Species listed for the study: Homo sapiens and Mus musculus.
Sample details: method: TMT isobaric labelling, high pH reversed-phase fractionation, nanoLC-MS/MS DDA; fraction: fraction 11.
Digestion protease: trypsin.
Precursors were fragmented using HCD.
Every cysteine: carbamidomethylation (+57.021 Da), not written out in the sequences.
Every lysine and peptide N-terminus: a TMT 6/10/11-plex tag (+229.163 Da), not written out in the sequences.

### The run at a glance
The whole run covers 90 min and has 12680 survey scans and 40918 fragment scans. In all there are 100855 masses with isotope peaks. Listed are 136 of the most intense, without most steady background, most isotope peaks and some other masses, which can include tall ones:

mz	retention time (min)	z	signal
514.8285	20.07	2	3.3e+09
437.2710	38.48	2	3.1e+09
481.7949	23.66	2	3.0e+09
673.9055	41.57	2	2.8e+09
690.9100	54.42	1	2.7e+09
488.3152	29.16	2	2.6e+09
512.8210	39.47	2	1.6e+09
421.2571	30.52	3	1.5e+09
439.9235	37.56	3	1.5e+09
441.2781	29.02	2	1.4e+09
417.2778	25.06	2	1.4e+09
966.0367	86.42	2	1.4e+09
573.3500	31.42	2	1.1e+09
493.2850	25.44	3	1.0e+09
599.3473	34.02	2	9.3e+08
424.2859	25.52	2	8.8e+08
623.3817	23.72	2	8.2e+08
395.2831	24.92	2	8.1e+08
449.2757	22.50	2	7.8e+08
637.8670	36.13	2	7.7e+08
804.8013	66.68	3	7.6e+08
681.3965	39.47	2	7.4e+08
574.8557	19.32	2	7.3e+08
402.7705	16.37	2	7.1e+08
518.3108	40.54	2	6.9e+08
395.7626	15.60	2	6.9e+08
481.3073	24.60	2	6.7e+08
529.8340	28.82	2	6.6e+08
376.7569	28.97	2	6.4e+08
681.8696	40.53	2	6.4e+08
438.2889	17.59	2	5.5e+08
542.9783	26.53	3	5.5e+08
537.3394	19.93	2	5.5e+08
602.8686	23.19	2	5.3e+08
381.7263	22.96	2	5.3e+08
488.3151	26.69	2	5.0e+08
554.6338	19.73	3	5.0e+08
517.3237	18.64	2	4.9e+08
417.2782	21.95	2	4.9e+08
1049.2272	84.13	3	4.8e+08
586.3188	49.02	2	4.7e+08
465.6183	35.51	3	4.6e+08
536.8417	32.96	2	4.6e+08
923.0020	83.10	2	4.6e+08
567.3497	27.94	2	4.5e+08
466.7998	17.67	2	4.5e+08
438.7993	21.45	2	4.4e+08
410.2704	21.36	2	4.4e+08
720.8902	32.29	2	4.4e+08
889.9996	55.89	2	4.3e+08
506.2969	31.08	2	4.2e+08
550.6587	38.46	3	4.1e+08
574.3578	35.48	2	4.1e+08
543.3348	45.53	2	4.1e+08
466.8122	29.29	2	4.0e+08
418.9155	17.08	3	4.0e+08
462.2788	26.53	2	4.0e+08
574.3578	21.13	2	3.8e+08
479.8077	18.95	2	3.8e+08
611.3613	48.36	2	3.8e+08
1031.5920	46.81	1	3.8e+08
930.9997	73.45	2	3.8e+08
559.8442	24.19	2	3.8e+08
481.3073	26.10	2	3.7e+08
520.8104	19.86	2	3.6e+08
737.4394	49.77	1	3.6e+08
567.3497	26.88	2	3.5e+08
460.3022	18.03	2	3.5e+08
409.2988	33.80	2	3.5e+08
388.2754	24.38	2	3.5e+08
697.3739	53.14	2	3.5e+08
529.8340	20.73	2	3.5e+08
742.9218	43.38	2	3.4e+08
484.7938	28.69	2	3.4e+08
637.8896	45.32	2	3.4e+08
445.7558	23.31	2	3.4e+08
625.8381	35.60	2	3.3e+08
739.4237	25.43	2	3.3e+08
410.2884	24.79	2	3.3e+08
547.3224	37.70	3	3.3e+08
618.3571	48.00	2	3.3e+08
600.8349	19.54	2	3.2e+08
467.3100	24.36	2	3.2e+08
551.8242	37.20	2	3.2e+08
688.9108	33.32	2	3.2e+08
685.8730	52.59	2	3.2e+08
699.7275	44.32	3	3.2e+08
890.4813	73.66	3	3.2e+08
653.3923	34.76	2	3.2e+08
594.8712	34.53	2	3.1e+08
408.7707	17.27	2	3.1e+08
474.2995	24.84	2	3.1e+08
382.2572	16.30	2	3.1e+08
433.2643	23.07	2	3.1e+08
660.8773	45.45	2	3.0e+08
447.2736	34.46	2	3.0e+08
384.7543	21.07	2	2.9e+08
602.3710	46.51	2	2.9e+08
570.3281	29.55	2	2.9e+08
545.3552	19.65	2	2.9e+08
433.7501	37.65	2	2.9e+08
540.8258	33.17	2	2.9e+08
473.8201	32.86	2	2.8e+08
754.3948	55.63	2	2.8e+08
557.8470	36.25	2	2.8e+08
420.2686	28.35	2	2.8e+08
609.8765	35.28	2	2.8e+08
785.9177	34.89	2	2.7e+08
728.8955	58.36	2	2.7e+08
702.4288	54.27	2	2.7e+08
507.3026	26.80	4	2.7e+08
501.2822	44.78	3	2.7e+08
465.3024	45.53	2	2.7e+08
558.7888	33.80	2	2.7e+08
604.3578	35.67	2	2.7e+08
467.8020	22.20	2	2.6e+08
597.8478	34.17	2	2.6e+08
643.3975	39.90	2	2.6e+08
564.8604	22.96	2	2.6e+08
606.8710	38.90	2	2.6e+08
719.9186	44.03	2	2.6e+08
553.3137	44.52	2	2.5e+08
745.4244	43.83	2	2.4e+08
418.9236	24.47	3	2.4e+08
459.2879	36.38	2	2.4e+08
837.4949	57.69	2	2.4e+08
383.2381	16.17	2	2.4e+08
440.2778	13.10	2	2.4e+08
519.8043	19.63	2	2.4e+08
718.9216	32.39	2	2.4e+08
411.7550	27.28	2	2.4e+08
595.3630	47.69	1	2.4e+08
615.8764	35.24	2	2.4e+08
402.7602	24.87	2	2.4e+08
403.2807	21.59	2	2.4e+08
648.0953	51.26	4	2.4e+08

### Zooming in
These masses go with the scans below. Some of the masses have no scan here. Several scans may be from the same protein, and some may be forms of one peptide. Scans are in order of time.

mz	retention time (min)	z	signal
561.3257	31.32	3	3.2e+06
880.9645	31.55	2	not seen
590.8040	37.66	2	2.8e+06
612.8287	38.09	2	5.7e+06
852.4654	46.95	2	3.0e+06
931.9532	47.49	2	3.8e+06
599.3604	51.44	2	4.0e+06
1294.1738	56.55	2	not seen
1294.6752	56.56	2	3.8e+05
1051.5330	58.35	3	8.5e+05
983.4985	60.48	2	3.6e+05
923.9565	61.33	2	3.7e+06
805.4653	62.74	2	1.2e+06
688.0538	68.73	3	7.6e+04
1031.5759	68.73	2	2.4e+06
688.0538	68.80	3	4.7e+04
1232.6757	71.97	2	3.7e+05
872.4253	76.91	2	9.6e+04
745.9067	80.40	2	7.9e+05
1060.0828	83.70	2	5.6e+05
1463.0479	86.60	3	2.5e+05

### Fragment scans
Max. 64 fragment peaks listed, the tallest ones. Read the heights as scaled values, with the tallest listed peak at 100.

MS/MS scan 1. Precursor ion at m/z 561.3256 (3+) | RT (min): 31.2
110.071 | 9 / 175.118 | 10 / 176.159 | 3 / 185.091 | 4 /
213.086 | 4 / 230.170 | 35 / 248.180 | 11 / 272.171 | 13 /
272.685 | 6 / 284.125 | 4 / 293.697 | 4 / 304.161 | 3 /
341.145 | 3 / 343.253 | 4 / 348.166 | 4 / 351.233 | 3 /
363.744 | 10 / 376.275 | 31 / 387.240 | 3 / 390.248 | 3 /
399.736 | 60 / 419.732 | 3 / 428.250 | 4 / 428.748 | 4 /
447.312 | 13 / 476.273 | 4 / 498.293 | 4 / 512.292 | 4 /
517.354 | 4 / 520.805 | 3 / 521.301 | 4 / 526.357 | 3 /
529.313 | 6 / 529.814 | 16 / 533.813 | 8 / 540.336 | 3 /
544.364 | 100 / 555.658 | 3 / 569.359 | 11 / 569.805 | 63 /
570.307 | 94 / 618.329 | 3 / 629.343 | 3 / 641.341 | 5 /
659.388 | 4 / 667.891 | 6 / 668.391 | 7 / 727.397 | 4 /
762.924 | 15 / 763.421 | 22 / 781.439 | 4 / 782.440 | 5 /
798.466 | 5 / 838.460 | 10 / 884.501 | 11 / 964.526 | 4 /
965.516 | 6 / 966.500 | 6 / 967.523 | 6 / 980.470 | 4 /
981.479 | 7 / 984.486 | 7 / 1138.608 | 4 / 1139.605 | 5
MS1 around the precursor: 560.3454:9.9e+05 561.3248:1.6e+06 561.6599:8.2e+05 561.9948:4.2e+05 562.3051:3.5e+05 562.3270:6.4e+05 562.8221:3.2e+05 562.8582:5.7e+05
Top candidate: LSRPDGPADPAK (firm)
Peak assignments: 544.364 y(3), 569.805 b(9)++, 399.736 b(5)++, 230.170 cleaved tag, 376.275 y(1), 447.312 y(2), 884.501 y(7), 569.359 b(3)-NH3, 838.460 b(6)-NH3, 272.685 y(3)++, 798.466 b(5), 1139.605 b(9) iso1, 213.086 internal-PD, 781.439 b(5)-NH3, 343.253 b(1), 185.091 internal-PD-CO, 1138.608 b(9), 284.125 internal-PAD, 293.697 b(3)++, 659.388 y(4), 428.250 b(6)++, 428.748 b(6)++ iso1, 512.292 b(8)++, 526.357 y(3)-H2O, 419.732 b(6)-NH3++, 618.329 b(10)++, 341.145 internal-DGPA

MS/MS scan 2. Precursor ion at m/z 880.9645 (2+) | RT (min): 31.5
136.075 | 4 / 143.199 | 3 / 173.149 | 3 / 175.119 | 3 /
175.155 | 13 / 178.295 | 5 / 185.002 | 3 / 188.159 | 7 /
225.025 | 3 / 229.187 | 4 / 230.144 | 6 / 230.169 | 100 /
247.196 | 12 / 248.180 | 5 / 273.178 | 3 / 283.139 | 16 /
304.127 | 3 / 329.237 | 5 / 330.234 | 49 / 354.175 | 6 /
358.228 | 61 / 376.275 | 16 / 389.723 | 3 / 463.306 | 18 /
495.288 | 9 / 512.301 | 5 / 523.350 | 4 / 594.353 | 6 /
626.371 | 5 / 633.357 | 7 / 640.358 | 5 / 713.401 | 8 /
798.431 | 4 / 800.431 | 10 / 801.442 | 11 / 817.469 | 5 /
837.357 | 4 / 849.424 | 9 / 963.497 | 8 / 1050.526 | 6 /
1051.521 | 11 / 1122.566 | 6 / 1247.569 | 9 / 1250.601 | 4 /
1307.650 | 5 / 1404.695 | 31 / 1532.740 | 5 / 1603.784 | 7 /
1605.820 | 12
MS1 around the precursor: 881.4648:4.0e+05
Top candidate: QPGQASYSSYSK (firm)
Peak assignments: 230.169 cleaved tag, 358.228 b(1), 330.234 a(1), 463.306 y(2), 283.139 internal-PGQ, 376.275 y(1), 800.431 y(5), 963.497 y(6), 713.401 y(4), 1050.526 y(7), 354.175 internal-PGQA, 512.301 b(3), 640.358 b(4), 626.371 y(3), 798.431 b(6), 136.075 Imm-Y

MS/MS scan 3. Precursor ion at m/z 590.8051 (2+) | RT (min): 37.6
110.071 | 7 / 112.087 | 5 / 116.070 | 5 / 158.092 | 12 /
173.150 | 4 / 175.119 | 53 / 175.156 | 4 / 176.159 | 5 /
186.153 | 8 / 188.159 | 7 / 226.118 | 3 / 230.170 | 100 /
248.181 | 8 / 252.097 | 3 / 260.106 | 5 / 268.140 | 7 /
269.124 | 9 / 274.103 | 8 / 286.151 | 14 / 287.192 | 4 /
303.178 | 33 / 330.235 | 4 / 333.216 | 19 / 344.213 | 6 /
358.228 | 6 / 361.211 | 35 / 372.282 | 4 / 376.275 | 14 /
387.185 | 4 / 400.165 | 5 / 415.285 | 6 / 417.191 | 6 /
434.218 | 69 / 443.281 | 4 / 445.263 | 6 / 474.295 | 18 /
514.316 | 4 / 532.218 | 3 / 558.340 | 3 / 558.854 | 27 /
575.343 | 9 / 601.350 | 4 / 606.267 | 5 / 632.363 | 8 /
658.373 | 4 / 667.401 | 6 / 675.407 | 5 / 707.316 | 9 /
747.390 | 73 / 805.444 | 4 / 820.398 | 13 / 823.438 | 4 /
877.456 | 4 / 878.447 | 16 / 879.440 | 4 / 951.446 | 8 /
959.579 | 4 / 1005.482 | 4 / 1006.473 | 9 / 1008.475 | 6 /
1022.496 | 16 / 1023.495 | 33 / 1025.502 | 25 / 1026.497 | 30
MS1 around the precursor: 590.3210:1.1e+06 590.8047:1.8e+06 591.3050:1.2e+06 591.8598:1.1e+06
Top candidate: MLTGDMQR (firm)
Peak assignments: 230.170 cleaved tag, 747.390 b(5), 434.218 y(3), 175.119 y(1), 361.211 b(1), 303.178 y(2), 333.216 a(1), 474.295 b(2), 286.151 y(2)-NH3, 820.398 y(7), 158.092 y(1)-NH3, 707.316 y(6), 575.343 b(3), 274.103 internal-TGD, 632.363 b(4), 417.191 y(3)-NH3, 260.106 internal-MQ, 606.267 y(5), 112.087 Imm-R-NH3, 387.185 internal-LTGD, 532.218 y(4)-NH3

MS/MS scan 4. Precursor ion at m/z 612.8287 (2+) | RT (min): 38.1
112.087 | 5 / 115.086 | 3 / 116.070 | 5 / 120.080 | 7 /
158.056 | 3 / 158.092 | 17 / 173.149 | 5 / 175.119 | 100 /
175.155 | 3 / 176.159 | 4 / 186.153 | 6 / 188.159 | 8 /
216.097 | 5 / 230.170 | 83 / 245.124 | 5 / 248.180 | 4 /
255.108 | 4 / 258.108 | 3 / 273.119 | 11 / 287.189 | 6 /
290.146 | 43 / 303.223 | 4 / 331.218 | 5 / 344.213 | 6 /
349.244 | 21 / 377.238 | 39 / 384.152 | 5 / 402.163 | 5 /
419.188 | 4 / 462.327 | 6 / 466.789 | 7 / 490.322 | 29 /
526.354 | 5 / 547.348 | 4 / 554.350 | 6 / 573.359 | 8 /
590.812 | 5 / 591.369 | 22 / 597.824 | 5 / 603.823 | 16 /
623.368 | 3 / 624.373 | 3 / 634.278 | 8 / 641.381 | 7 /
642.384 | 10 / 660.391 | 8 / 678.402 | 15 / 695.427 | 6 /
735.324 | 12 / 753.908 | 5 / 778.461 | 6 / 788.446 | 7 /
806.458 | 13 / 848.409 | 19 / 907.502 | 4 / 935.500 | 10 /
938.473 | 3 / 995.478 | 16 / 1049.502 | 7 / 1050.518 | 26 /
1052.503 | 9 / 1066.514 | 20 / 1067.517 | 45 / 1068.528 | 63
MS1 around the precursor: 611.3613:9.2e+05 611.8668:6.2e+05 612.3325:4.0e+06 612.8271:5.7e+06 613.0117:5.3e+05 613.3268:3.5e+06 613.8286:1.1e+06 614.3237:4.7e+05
Top candidate: FLTSQEDR (good)
Peak assignments: 175.119 y(1), 230.170 cleaved tag, 290.146 y(2), 377.238 b(1), 490.322 b(2), 591.369 b(3), 349.244 a(1), 848.409 y(7), 158.092 y(1)-NH3, 603.823 parent-H2O++, 678.402 b(4), 806.458 b(5), 735.324 y(6), 273.119 y(2)-NH3, 935.500 b(6), 634.278 y(5), 660.391 b(4)-H2O, 573.359 b(3)-H2O, 120.080 Imm-F, 788.446 b(5)-H2O, 462.327 a(2), 778.461 a(5), 216.097 internal-SQ, 402.163 y(3)-NH3, 112.087 Imm-R-NH3, 419.188 y(3), 907.502 a(6), 258.108 internal-QE

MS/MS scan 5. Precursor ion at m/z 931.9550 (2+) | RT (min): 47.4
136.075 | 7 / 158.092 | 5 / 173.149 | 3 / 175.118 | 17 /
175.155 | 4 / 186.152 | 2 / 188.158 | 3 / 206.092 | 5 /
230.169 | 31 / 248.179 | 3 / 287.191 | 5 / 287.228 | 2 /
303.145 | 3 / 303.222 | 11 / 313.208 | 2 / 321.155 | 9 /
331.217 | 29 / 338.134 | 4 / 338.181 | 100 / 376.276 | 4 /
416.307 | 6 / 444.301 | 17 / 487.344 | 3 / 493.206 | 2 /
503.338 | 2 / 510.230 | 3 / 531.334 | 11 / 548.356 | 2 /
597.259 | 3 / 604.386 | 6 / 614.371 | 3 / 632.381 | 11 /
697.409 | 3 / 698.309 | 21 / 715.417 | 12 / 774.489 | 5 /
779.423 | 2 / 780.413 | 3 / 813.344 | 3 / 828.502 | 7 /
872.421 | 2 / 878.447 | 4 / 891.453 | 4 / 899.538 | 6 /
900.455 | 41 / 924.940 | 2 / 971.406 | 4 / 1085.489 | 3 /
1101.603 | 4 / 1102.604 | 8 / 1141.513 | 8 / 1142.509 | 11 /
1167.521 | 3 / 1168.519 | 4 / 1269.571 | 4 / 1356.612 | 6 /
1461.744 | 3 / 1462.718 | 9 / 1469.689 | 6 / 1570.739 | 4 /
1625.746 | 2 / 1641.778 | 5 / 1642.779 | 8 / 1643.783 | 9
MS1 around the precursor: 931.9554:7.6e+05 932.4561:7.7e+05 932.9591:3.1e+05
Top candidate: TLSTM(+15.99)IASDTSGDYR (firm)
Peak assignments: 338.181 y(2), 230.169 cleaved tag, 331.217 b(1), 698.309 y(6), 175.118 y(1), 444.301 b(2), 715.417 b(5)-CH4SO, 303.222 a(1), 531.334 b(3), 632.381 b(4), 321.155 y(2)-NH3, 136.075 Imm-Y, 828.502 b(6)-CH4SO, 416.307 a(2), 604.386 a(4), 899.538 b(7)-CH4SO, 158.092 y(1)-NH3, 971.406 y(9), 1101.603 b(9)-CH4SO, 597.259 y(5), 813.344 y(7), 614.371 b(4)-H2O, 510.230 y(4), 1167.521 y(11)-CH4SO, 779.423 b(5), 503.338 a(3), 493.206 y(4)-NH3

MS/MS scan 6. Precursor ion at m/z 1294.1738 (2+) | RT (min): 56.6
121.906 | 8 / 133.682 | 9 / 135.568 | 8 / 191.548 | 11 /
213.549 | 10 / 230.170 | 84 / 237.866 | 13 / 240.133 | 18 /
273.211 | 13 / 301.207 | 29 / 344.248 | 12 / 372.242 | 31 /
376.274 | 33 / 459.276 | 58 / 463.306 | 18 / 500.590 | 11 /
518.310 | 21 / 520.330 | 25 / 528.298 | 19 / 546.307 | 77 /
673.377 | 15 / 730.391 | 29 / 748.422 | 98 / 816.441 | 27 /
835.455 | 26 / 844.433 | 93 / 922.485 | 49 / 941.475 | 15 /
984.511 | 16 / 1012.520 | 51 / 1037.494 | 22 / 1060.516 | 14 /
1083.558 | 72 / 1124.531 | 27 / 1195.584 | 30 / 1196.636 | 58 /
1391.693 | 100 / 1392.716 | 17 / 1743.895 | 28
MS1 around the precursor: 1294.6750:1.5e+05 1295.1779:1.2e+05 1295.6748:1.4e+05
Top candidate: AASSPSNPAALPVASDSSPMGSK (firm)
Peak assignments: 1391.693 y(12), 748.422 y(5), 844.433 b(7), 230.170 cleaved tag, 546.307 b(4), 1083.558 b(10), 459.276 b(3), 1196.636 b(11), 1012.520 b(9), 922.485 y(7), 376.274 y(1), 372.242 b(2), 1195.584 y(10), 730.391 b(6), 301.207 b(1), 1743.895 y(16), 816.441 a(7), 1124.531 y(9), 835.455 y(6), 520.330 y(3), 1037.494 y(8), 518.310 a(4), 528.298 b(4)-H2O, 463.306 y(2), 240.133 internal-PAA, 941.475 b(8), 273.211 a(1), 344.248 a(2)

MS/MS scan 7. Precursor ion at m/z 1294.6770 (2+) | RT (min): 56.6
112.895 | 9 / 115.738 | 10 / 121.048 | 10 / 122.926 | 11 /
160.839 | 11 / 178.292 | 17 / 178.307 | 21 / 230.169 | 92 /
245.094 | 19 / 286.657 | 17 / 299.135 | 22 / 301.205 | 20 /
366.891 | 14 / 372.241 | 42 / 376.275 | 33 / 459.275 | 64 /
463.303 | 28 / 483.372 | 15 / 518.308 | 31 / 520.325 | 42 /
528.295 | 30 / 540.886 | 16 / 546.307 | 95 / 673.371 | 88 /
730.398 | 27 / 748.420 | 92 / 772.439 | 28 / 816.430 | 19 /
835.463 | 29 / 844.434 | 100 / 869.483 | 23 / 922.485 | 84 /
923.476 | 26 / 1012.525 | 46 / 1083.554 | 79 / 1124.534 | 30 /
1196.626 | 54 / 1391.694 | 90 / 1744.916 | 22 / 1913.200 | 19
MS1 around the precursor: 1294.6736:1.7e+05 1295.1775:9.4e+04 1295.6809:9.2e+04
Top candidate: AASSPSNPAALPVASDSSPMGSK via the M+1 peak (firm)
Peak assignments: 844.434 b(7), 546.307 b(4), 748.420 y(5), 230.169 cleaved tag, 1391.694 y(12), 922.485 y(7), 1083.554 b(10), 459.275 b(3), 1196.626 b(11), 1012.525 b(9), 520.325 y(3), 372.241 b(2), 376.275 y(1), 518.308 a(4), 528.295 b(4)-H2O, 1124.534 y(9), 835.463 y(6), 463.303 y(2), 730.398 b(6), 923.476 b(8)-H2O, 299.135 internal-PSN, 301.205 b(1)

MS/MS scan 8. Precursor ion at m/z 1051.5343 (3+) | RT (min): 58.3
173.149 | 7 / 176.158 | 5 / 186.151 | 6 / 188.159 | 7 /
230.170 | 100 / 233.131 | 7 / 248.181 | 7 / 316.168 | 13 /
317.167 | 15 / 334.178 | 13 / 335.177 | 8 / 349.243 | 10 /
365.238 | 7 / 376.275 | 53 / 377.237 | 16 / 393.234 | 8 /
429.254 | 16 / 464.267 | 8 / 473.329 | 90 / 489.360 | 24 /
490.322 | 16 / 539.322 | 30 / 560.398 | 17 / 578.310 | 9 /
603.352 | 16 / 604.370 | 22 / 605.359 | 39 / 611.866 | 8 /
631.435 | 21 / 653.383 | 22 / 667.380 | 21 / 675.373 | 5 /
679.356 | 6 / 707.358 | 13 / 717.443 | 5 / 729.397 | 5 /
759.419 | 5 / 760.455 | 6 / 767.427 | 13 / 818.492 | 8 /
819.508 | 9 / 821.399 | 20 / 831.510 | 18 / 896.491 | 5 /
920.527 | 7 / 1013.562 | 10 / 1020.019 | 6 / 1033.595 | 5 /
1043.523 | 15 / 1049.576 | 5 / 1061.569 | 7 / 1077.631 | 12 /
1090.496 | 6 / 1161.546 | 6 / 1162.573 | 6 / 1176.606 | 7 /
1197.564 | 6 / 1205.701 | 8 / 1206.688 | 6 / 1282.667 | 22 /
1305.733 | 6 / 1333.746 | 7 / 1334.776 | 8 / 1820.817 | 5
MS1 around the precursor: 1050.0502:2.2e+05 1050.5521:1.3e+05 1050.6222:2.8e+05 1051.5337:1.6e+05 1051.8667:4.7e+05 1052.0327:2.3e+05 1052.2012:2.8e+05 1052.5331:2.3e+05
Top candidate: FIDKDQQPSGSEGEDDDAEAALK (firm)
Peak assignments: 230.170 cleaved tag, 376.275 y(1), 605.359 b(3), 539.322 b(5)++, 489.360 y(2), 631.435 y(4), 667.380 b(7)++, 831.510 y(6), 560.398 y(3), 377.237 b(1), 490.322 b(2), 603.352 b(6)++, 1077.631 b(5), 349.243 a(1), 1205.701 b(6), 1061.569 y(8), 1333.746 b(7), 1176.606 y(9), 1161.546 b(17)++, 759.419 b(9)++
Apparently also in the isolation window: YANENPGDFVNYNK, charge 2, m/z 1052.03; its peaks: 653.383 y(3), 707.358 b(4), 767.427 y(4), 821.399 b(5), 1013.562 y(6), 1090.496 b(8), 1282.667 y(9)

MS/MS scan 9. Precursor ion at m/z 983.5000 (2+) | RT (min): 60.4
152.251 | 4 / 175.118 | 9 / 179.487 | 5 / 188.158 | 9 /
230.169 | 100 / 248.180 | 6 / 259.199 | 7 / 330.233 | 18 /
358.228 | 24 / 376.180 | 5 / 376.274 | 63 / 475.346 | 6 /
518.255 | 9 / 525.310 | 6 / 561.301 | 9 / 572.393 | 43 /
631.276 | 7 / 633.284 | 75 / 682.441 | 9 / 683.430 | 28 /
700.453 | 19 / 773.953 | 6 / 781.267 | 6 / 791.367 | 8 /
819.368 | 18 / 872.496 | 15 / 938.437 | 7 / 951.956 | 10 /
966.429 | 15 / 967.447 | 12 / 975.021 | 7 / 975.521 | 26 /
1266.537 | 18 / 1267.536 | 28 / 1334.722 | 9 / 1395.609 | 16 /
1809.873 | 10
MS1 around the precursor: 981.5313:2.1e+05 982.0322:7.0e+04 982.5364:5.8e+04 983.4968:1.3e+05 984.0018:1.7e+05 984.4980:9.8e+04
Top candidate: QCDWFQGDQPVK (firm)
Peak assignments: 230.169 cleaved tag, 633.284 b(3), 376.274 y(1), 572.393 y(3), 683.430 y(4)-NH3, 358.228 b(1), 700.453 y(4), 330.233 a(1), 819.368 b(4), 1266.537 b(8), 966.429 b(5), 872.496 y(6), 682.441 y(4)-H2O, 518.255 b(2), 791.367 a(4), 938.437 a(5), 475.346 y(2)

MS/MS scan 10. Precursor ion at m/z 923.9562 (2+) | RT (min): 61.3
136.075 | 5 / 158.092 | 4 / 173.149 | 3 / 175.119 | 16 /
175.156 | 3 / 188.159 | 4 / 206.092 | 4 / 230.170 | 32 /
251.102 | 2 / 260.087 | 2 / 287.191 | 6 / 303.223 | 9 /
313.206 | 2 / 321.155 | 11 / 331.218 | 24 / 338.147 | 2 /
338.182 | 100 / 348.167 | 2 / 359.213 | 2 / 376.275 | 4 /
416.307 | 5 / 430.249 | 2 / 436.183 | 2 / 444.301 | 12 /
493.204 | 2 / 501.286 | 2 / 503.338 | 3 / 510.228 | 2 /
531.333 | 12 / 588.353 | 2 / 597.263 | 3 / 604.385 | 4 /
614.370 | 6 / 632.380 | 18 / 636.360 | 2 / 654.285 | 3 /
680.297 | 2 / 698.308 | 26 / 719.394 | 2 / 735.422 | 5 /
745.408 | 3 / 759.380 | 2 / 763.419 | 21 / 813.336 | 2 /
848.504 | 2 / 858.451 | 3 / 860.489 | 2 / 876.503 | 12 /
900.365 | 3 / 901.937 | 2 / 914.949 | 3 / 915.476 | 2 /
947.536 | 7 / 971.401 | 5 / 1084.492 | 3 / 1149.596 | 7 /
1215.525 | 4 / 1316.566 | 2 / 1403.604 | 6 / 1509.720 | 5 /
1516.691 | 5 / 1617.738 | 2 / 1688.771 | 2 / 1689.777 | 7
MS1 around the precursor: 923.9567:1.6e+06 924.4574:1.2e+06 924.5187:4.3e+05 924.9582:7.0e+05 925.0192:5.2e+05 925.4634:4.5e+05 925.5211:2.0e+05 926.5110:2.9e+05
Against scan 5, the neutral mass is about 16.00 Da lighter. The peaks in common include scan 5's b(4), y(1), y(2), y(4), y(5), y(6), y(7) and y(9). Moved by the same mass: scan 5's b(5) to 763.419.
Top candidate: TLSTMIASDTSGDYR (firm)
Peak assignments: 338.182 y(2), 230.170 cleaved tag, 698.308 y(6), 331.218 b(1), 763.419 b(5), 632.380 b(4), 175.119 y(1), 444.301 b(2), 531.333 b(3), 876.503 b(6), 321.155 y(2)-NH3, 303.223 a(1), 947.536 b(7), 1149.596 b(9), 1403.604 y(13), 614.370 b(4)-H2O, 136.075 Imm-Y, 735.422 a(5), 416.307 a(2), 1516.691 y(14), 971.401 y(9), 1509.720 b(13), 1215.525 y(11), 158.092 y(1)-NH3, 604.385 a(4), 1084.492 y(10), 900.365 y(8), 745.408 b(5)-H2O, 914.949 parent-H2O++, 597.263 y(5), 503.338 a(3), 1316.566 y(12), 260.087 internal-SGD, 436.183 y(3)-NH3, 848.504 a(6), 493.204 y(4)-NH3, 680.297 y(6)-H2O, 510.228 y(4), 813.336 y(7)
Apparently also in the isolation window: EAASNGVLIQMEK, charge 2, m/z 924.52; its peaks: 376.275 y(1), 430.249 b(2), 501.286 b(3), 636.360 y(3), 759.380 b(6), 858.451 b(7)

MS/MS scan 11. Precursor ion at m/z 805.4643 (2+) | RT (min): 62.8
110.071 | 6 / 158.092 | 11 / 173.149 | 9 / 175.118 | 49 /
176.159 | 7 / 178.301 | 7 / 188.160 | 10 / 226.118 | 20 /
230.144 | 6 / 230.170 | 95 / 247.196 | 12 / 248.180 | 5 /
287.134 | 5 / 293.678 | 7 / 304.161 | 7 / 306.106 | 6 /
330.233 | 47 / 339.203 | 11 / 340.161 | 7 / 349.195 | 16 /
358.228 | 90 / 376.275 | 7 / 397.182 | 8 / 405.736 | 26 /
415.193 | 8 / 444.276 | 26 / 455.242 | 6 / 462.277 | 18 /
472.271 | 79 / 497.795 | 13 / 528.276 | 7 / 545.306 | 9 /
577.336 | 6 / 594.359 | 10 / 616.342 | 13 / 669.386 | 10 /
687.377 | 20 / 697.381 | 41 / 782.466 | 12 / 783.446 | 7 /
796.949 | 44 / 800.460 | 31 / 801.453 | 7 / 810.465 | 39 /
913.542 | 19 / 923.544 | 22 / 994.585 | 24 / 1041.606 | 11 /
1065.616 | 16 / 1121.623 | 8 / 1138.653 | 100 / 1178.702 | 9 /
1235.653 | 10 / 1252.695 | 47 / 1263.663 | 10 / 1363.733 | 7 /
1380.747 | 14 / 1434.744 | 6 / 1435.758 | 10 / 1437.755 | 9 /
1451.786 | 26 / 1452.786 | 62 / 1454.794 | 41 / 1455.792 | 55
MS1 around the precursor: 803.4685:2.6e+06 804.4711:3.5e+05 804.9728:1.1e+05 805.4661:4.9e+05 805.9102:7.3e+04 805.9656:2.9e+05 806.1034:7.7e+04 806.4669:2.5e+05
Top candidate: QNPQILAALQER (firm)
Peak assignments: 1138.653 y(10), 230.170 cleaved tag, 358.228 b(1), 472.271 b(2), 175.118 y(1), 1252.695 y(11), 330.233 a(1), 796.949 parent-NH3++, 697.381 b(4), 810.465 b(5), 800.460 y(7), 444.276 a(2), 994.585 b(7), 923.544 b(6), 226.118 internal-PQ, 687.377 y(6), 913.542 y(8), 1065.616 b(8), 616.342 y(5), 782.466 a(5), 1041.606 y(9), 158.092 y(1)-NH3, 339.203 internal-PQI, 669.386 a(4), 594.359 internal-PQILAA, 545.306 y(4), 1178.702 b(9), 1121.623 y(10)-NH3, 415.193 y(3)-NH3, 528.276 y(4)-NH3, 340.161 internal-NPQ, 304.161 y(2), 455.242 b(2)-NH3, 287.134 y(2)-NH3

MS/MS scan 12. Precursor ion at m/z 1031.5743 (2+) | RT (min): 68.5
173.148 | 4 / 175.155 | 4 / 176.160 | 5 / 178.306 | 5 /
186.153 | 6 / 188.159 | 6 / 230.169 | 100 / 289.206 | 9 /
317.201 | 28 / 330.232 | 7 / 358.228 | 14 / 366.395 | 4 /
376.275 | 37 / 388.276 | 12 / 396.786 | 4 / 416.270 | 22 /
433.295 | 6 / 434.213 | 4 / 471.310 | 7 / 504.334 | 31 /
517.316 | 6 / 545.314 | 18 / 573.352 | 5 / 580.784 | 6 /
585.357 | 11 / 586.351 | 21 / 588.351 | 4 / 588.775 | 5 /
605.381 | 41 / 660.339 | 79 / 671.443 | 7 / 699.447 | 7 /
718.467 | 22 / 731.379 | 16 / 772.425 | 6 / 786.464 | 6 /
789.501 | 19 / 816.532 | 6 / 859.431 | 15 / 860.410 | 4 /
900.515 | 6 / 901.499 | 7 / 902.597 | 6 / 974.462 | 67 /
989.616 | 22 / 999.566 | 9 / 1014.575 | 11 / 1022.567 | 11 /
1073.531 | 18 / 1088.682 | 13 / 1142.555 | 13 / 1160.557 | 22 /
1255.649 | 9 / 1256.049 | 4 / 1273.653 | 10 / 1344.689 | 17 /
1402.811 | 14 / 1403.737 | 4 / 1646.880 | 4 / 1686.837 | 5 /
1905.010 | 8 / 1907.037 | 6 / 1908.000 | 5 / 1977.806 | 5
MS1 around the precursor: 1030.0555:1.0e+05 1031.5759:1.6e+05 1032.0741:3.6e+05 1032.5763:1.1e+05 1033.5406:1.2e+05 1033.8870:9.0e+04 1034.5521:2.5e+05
Top candidate: SVEDAQDVSLALTQK (firm)
Peak assignments: 230.169 cleaved tag, 660.339 b(4), 974.462 b(7), 605.381 y(3), 376.275 y(1), 504.334 y(2), 317.201 b(1), 989.616 y(7), 718.467 y(4), 1160.557 b(9), 416.270 b(2), 789.501 y(5), 545.314 b(3), 1073.531 b(8), 1344.689 b(11), 731.379 b(5), 859.431 b(6), 1402.811 y(11), 1088.682 y(8), 1142.555 b(9)-H2O, 388.276 a(2), 1022.567 parent-H2O++, 1273.653 b(10), 1255.649 b(10)-H2O, 289.206 a(1), 902.597 y(6), 517.316 a(3), 1646.880 y(13), 588.351 y(3)-NH3

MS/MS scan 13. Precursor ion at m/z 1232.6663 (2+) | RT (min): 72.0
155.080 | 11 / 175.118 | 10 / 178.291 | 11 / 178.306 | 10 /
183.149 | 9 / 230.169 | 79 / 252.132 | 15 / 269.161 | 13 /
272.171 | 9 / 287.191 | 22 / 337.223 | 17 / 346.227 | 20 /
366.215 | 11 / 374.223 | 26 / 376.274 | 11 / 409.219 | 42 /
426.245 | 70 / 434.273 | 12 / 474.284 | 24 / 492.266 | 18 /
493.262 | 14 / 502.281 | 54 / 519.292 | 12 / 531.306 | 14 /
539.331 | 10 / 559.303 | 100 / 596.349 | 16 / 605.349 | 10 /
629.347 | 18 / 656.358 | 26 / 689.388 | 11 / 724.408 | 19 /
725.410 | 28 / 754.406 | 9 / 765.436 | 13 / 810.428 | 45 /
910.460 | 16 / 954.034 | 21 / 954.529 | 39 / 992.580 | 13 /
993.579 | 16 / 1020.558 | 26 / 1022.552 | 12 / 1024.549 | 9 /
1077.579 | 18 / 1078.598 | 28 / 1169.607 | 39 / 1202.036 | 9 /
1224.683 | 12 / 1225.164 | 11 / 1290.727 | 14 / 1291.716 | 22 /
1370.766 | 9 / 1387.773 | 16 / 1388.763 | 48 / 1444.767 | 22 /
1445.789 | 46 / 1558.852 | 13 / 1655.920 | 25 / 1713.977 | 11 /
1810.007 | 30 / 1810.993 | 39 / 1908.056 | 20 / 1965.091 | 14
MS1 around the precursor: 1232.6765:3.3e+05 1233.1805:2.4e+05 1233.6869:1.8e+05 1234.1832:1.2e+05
Top candidate: GSQGPPGPIGPPGLIGEQGIPGPR (good)
Peak assignments: 559.303 b(4), 230.169 cleaved tag, 426.245 y(4), 502.281 b(3), 810.428 b(7), 409.219 y(4)-NH3, 1020.558 b(9), 656.358 b(5), 374.223 b(2), 474.284 a(3), 287.191 b(1), 346.227 a(2), 724.408 y(7), 1077.579 b(10), 596.349 y(6), 1387.773 y(14), 252.132 internal-GPP, 531.306 a(4), 1290.727 y(13), 519.292 internal-PPGPIG, 155.080 internal-GP, 539.331 y(5), 175.118 y(1), 272.171 y(2)

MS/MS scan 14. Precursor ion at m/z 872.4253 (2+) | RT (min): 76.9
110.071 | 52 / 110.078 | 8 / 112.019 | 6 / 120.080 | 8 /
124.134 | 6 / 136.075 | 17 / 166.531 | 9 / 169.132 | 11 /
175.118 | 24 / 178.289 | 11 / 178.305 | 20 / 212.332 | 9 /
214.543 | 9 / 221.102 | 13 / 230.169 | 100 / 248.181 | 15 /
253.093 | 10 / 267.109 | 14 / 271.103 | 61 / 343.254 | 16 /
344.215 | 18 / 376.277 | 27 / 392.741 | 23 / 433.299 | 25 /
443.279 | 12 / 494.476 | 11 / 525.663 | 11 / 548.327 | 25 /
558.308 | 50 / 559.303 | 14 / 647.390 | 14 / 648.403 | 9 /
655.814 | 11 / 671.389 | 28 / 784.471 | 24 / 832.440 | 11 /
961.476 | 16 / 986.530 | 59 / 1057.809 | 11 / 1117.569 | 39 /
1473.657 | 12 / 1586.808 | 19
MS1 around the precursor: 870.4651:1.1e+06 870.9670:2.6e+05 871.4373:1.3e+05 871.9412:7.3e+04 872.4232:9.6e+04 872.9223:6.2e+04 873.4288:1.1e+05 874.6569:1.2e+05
Top candidate: NVDLLSDMVQEHD (firm)
Peak assignments: 230.169 cleaved tag, 271.103 y(2), 986.530 b(7), 110.071 Imm-H, 558.308 b(3), 1117.569 b(8), 671.389 b(4), 784.471 b(5), 344.215 b(1), 443.279 b(2), 253.093 y(2)-H2O

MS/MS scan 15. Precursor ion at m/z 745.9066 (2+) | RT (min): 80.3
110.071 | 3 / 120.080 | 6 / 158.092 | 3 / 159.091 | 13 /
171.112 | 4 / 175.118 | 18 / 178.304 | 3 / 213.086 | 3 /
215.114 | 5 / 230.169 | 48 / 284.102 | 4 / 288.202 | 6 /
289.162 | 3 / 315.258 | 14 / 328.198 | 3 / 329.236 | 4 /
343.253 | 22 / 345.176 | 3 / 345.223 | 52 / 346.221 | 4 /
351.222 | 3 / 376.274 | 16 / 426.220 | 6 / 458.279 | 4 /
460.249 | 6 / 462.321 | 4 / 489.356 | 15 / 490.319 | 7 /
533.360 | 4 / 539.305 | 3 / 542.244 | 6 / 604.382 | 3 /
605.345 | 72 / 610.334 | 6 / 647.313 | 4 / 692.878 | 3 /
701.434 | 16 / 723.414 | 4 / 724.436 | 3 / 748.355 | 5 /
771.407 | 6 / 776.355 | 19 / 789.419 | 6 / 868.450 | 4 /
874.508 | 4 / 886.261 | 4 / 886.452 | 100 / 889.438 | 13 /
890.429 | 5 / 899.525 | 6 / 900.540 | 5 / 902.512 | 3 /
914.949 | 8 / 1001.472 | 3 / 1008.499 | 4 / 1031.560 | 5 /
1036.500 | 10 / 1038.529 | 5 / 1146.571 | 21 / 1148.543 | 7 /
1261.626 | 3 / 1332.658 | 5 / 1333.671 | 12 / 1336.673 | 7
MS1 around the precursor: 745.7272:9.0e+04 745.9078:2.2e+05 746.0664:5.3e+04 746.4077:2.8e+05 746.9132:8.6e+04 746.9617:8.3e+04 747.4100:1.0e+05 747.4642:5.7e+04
Top candidate: LFDPSLEDIGR (firm)
Peak assignments: 886.452 y(8), 605.345 b(3), 345.223 y(3), 230.169 cleaved tag, 343.253 b(1), 1146.571 b(8), 175.118 y(1), 315.258 a(1), 490.319 b(2), 1148.543 y(10), 120.080 Imm-F, 789.419 b(5), 542.244 internal-PSLED, 460.249 y(4), 771.407 y(7)-H2O, 1031.560 b(7), 215.114 y(2)-NH3, 462.321 a(2), 171.112 internal-IG, 868.450 y(8)-H2O, 1001.472 y(9), 328.198 y(3)-NH3, 158.092 y(1)-NH3, 213.086 internal-DP, 902.512 b(6)

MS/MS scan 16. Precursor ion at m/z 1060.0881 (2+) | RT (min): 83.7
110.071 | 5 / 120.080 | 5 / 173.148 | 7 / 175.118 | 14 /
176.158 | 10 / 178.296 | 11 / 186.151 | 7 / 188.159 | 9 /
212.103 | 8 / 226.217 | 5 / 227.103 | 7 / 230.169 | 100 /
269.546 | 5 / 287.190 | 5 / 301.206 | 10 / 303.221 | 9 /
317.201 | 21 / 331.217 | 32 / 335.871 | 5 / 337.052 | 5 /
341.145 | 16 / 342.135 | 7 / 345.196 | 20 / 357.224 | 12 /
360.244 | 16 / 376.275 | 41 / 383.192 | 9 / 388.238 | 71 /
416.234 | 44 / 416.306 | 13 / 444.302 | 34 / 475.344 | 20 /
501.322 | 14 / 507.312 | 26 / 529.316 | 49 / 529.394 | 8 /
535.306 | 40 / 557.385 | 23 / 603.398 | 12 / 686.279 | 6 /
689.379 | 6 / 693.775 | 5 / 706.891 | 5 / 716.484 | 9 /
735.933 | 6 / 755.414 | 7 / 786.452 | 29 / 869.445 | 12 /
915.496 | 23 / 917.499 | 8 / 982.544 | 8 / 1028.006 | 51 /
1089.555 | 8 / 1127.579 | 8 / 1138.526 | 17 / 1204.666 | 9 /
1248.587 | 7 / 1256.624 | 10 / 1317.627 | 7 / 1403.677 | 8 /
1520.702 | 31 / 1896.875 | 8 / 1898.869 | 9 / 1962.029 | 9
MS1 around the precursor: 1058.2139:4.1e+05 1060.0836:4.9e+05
Top candidate: TIIGGDEPDEFLQVK (firm)
Peak assignments: 230.169 cleaved tag, 376.275 y(1), 444.302 b(2), 331.217 b(1), 786.452 b(6), 915.496 b(7), 557.385 b(3), 475.344 y(2), 416.306 a(2), 603.398 y(3), 1256.624 b(10), 303.221 a(1), 1204.666 y(8), 716.484 y(4), 1403.677 b(11), 1127.579 b(9), 529.394 a(3), 120.080 Imm-F

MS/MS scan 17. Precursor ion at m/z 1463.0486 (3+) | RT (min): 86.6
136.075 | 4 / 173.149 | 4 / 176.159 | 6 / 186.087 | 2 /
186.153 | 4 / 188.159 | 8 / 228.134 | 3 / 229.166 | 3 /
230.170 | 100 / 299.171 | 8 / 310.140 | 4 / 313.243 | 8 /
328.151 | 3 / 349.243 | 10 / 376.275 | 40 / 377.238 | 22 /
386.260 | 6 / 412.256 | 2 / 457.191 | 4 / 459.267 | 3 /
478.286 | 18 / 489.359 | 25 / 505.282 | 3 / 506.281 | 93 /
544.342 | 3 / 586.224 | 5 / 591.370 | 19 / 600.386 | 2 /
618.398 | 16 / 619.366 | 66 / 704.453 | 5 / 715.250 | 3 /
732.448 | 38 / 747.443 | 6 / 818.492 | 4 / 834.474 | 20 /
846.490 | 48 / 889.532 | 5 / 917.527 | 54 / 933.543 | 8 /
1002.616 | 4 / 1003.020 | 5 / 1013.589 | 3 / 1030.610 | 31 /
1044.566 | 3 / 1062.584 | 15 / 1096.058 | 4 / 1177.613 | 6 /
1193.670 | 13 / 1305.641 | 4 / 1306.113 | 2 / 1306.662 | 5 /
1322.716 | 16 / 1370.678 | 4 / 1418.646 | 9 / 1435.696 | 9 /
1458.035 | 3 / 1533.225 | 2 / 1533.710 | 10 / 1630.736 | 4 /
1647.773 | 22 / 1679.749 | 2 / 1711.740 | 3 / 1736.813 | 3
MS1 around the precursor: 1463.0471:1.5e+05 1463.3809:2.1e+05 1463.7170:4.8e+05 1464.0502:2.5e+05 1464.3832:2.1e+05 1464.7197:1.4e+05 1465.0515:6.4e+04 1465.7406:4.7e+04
Top candidate: FEIINAIYEPTEEECEWKPDEEDEVSEELK (firm)
Peak assignments: 230.170 cleaved tag, 506.281 b(2), 619.366 b(3), 917.527 b(6), 846.490 b(5), 376.275 y(1), 732.448 b(4), 1030.610 b(7), 489.359 y(2), 377.238 b(1), 1647.773 y(12), 834.474 y(5), 591.370 a(3), 478.286 a(2), 618.398 y(3), 1322.716 b(9), 1062.584 y(7), 1193.670 b(8), 349.243 a(1), 1533.710 y(11)-NH3, 1435.696 y(10), 299.171 internal-INA, 933.543 y(6), 747.443 y(4), 1177.613 y(8), 889.532 a(6), 1003.020 y(13)++, 704.453 a(4), 1306.662 y(9), 457.191 internal-EPTE, 818.492 a(5), 1002.616 a(7), 1096.058 y(14)++, 136.075 Imm-Y, 310.140 internal-EPT-H2O, 1630.736 y(12)-NH3, 1370.678 b(18)++, 1044.566 y(7)-H2O, 328.151 internal-EPT, 1013.589 b(7)-NH3, 228.134 internal-IN, 544.342 internal-WK, 186.087 internal-NA, 600.386 y(3)-H2O, 412.256 internal-IINA

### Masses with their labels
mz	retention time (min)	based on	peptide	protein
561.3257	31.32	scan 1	LSRPDGPADPAK	Rai1
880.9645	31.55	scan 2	QPGQASYSSYSK	Rai1
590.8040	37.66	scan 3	MLTGDMQR	Col6a3
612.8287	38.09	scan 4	FLTSQEDR	Col6a3
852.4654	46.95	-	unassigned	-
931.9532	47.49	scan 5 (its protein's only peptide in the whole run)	TLSTM(+15.99)IASDTSGDYR	Anxa7 (rests on one peptide)
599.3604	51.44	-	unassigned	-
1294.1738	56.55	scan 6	AASSPSNPAALPVASDSSPMGSK	Rai1
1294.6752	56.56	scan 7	AASSPSNPAALPVASDSSPMGSK via the M+1 peak	Rai1
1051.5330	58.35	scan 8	FIDKDQQPSGSEGEDDDAEAALK	Thumpd1
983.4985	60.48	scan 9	QCDWFQGDQPVK	Col6a3
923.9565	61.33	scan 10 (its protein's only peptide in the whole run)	TLSTMIASDTSGDYR	Anxa7 (rests on one peptide)
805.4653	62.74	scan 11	QNPQILAALQER	Nap1l1
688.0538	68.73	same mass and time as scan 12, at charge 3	SVEDAQDVSLALTQK	Col6a3
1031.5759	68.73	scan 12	SVEDAQDVSLALTQK	Col6a3
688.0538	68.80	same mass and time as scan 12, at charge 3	SVEDAQDVSLALTQK	Col6a3
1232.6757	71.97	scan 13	GSQGPPGPIGPPGLIGEQGIPGPR	Col6a3
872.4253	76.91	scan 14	NVDLLSDMVQEHD	Nap1l1
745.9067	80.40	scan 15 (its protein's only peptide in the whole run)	LFDPSLEDIGR	Gtpbp8 (rests on one peptide)
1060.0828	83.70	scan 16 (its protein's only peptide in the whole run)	TIIGGDEPDEFLQVK	Magi2 (rests on one peptide)
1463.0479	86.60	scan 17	FEIINAIYEPTEEECEWKPDEEDEVSEELK	Nap1l1

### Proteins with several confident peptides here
- Scans 1, 2, 6 and 7: 3 peptides of Retinoic acid-induced protein 1 (Rai1, Q61818). These scans cover residues 1088-1110, 1494-1505 and 1736-1747 of its 1889 residues.
- Scans 3, 4, 9, 12 and 13: 5 peptides of Collagen alpha-3(VI) chain (Col6a3, E9PWQ3). These scans cover residues 1752-1766, 2225-2248, 2539-2546, 2739-2746 and 2832-2843 of its 3284 residues.
- Scans 11, 14 and 17: 3 peptides of Nucleosome assembly protein 1-like 1 (Nap1l1, P28656). These scans cover residues 44-55, 118-147 and 177-189 of its 391 residues.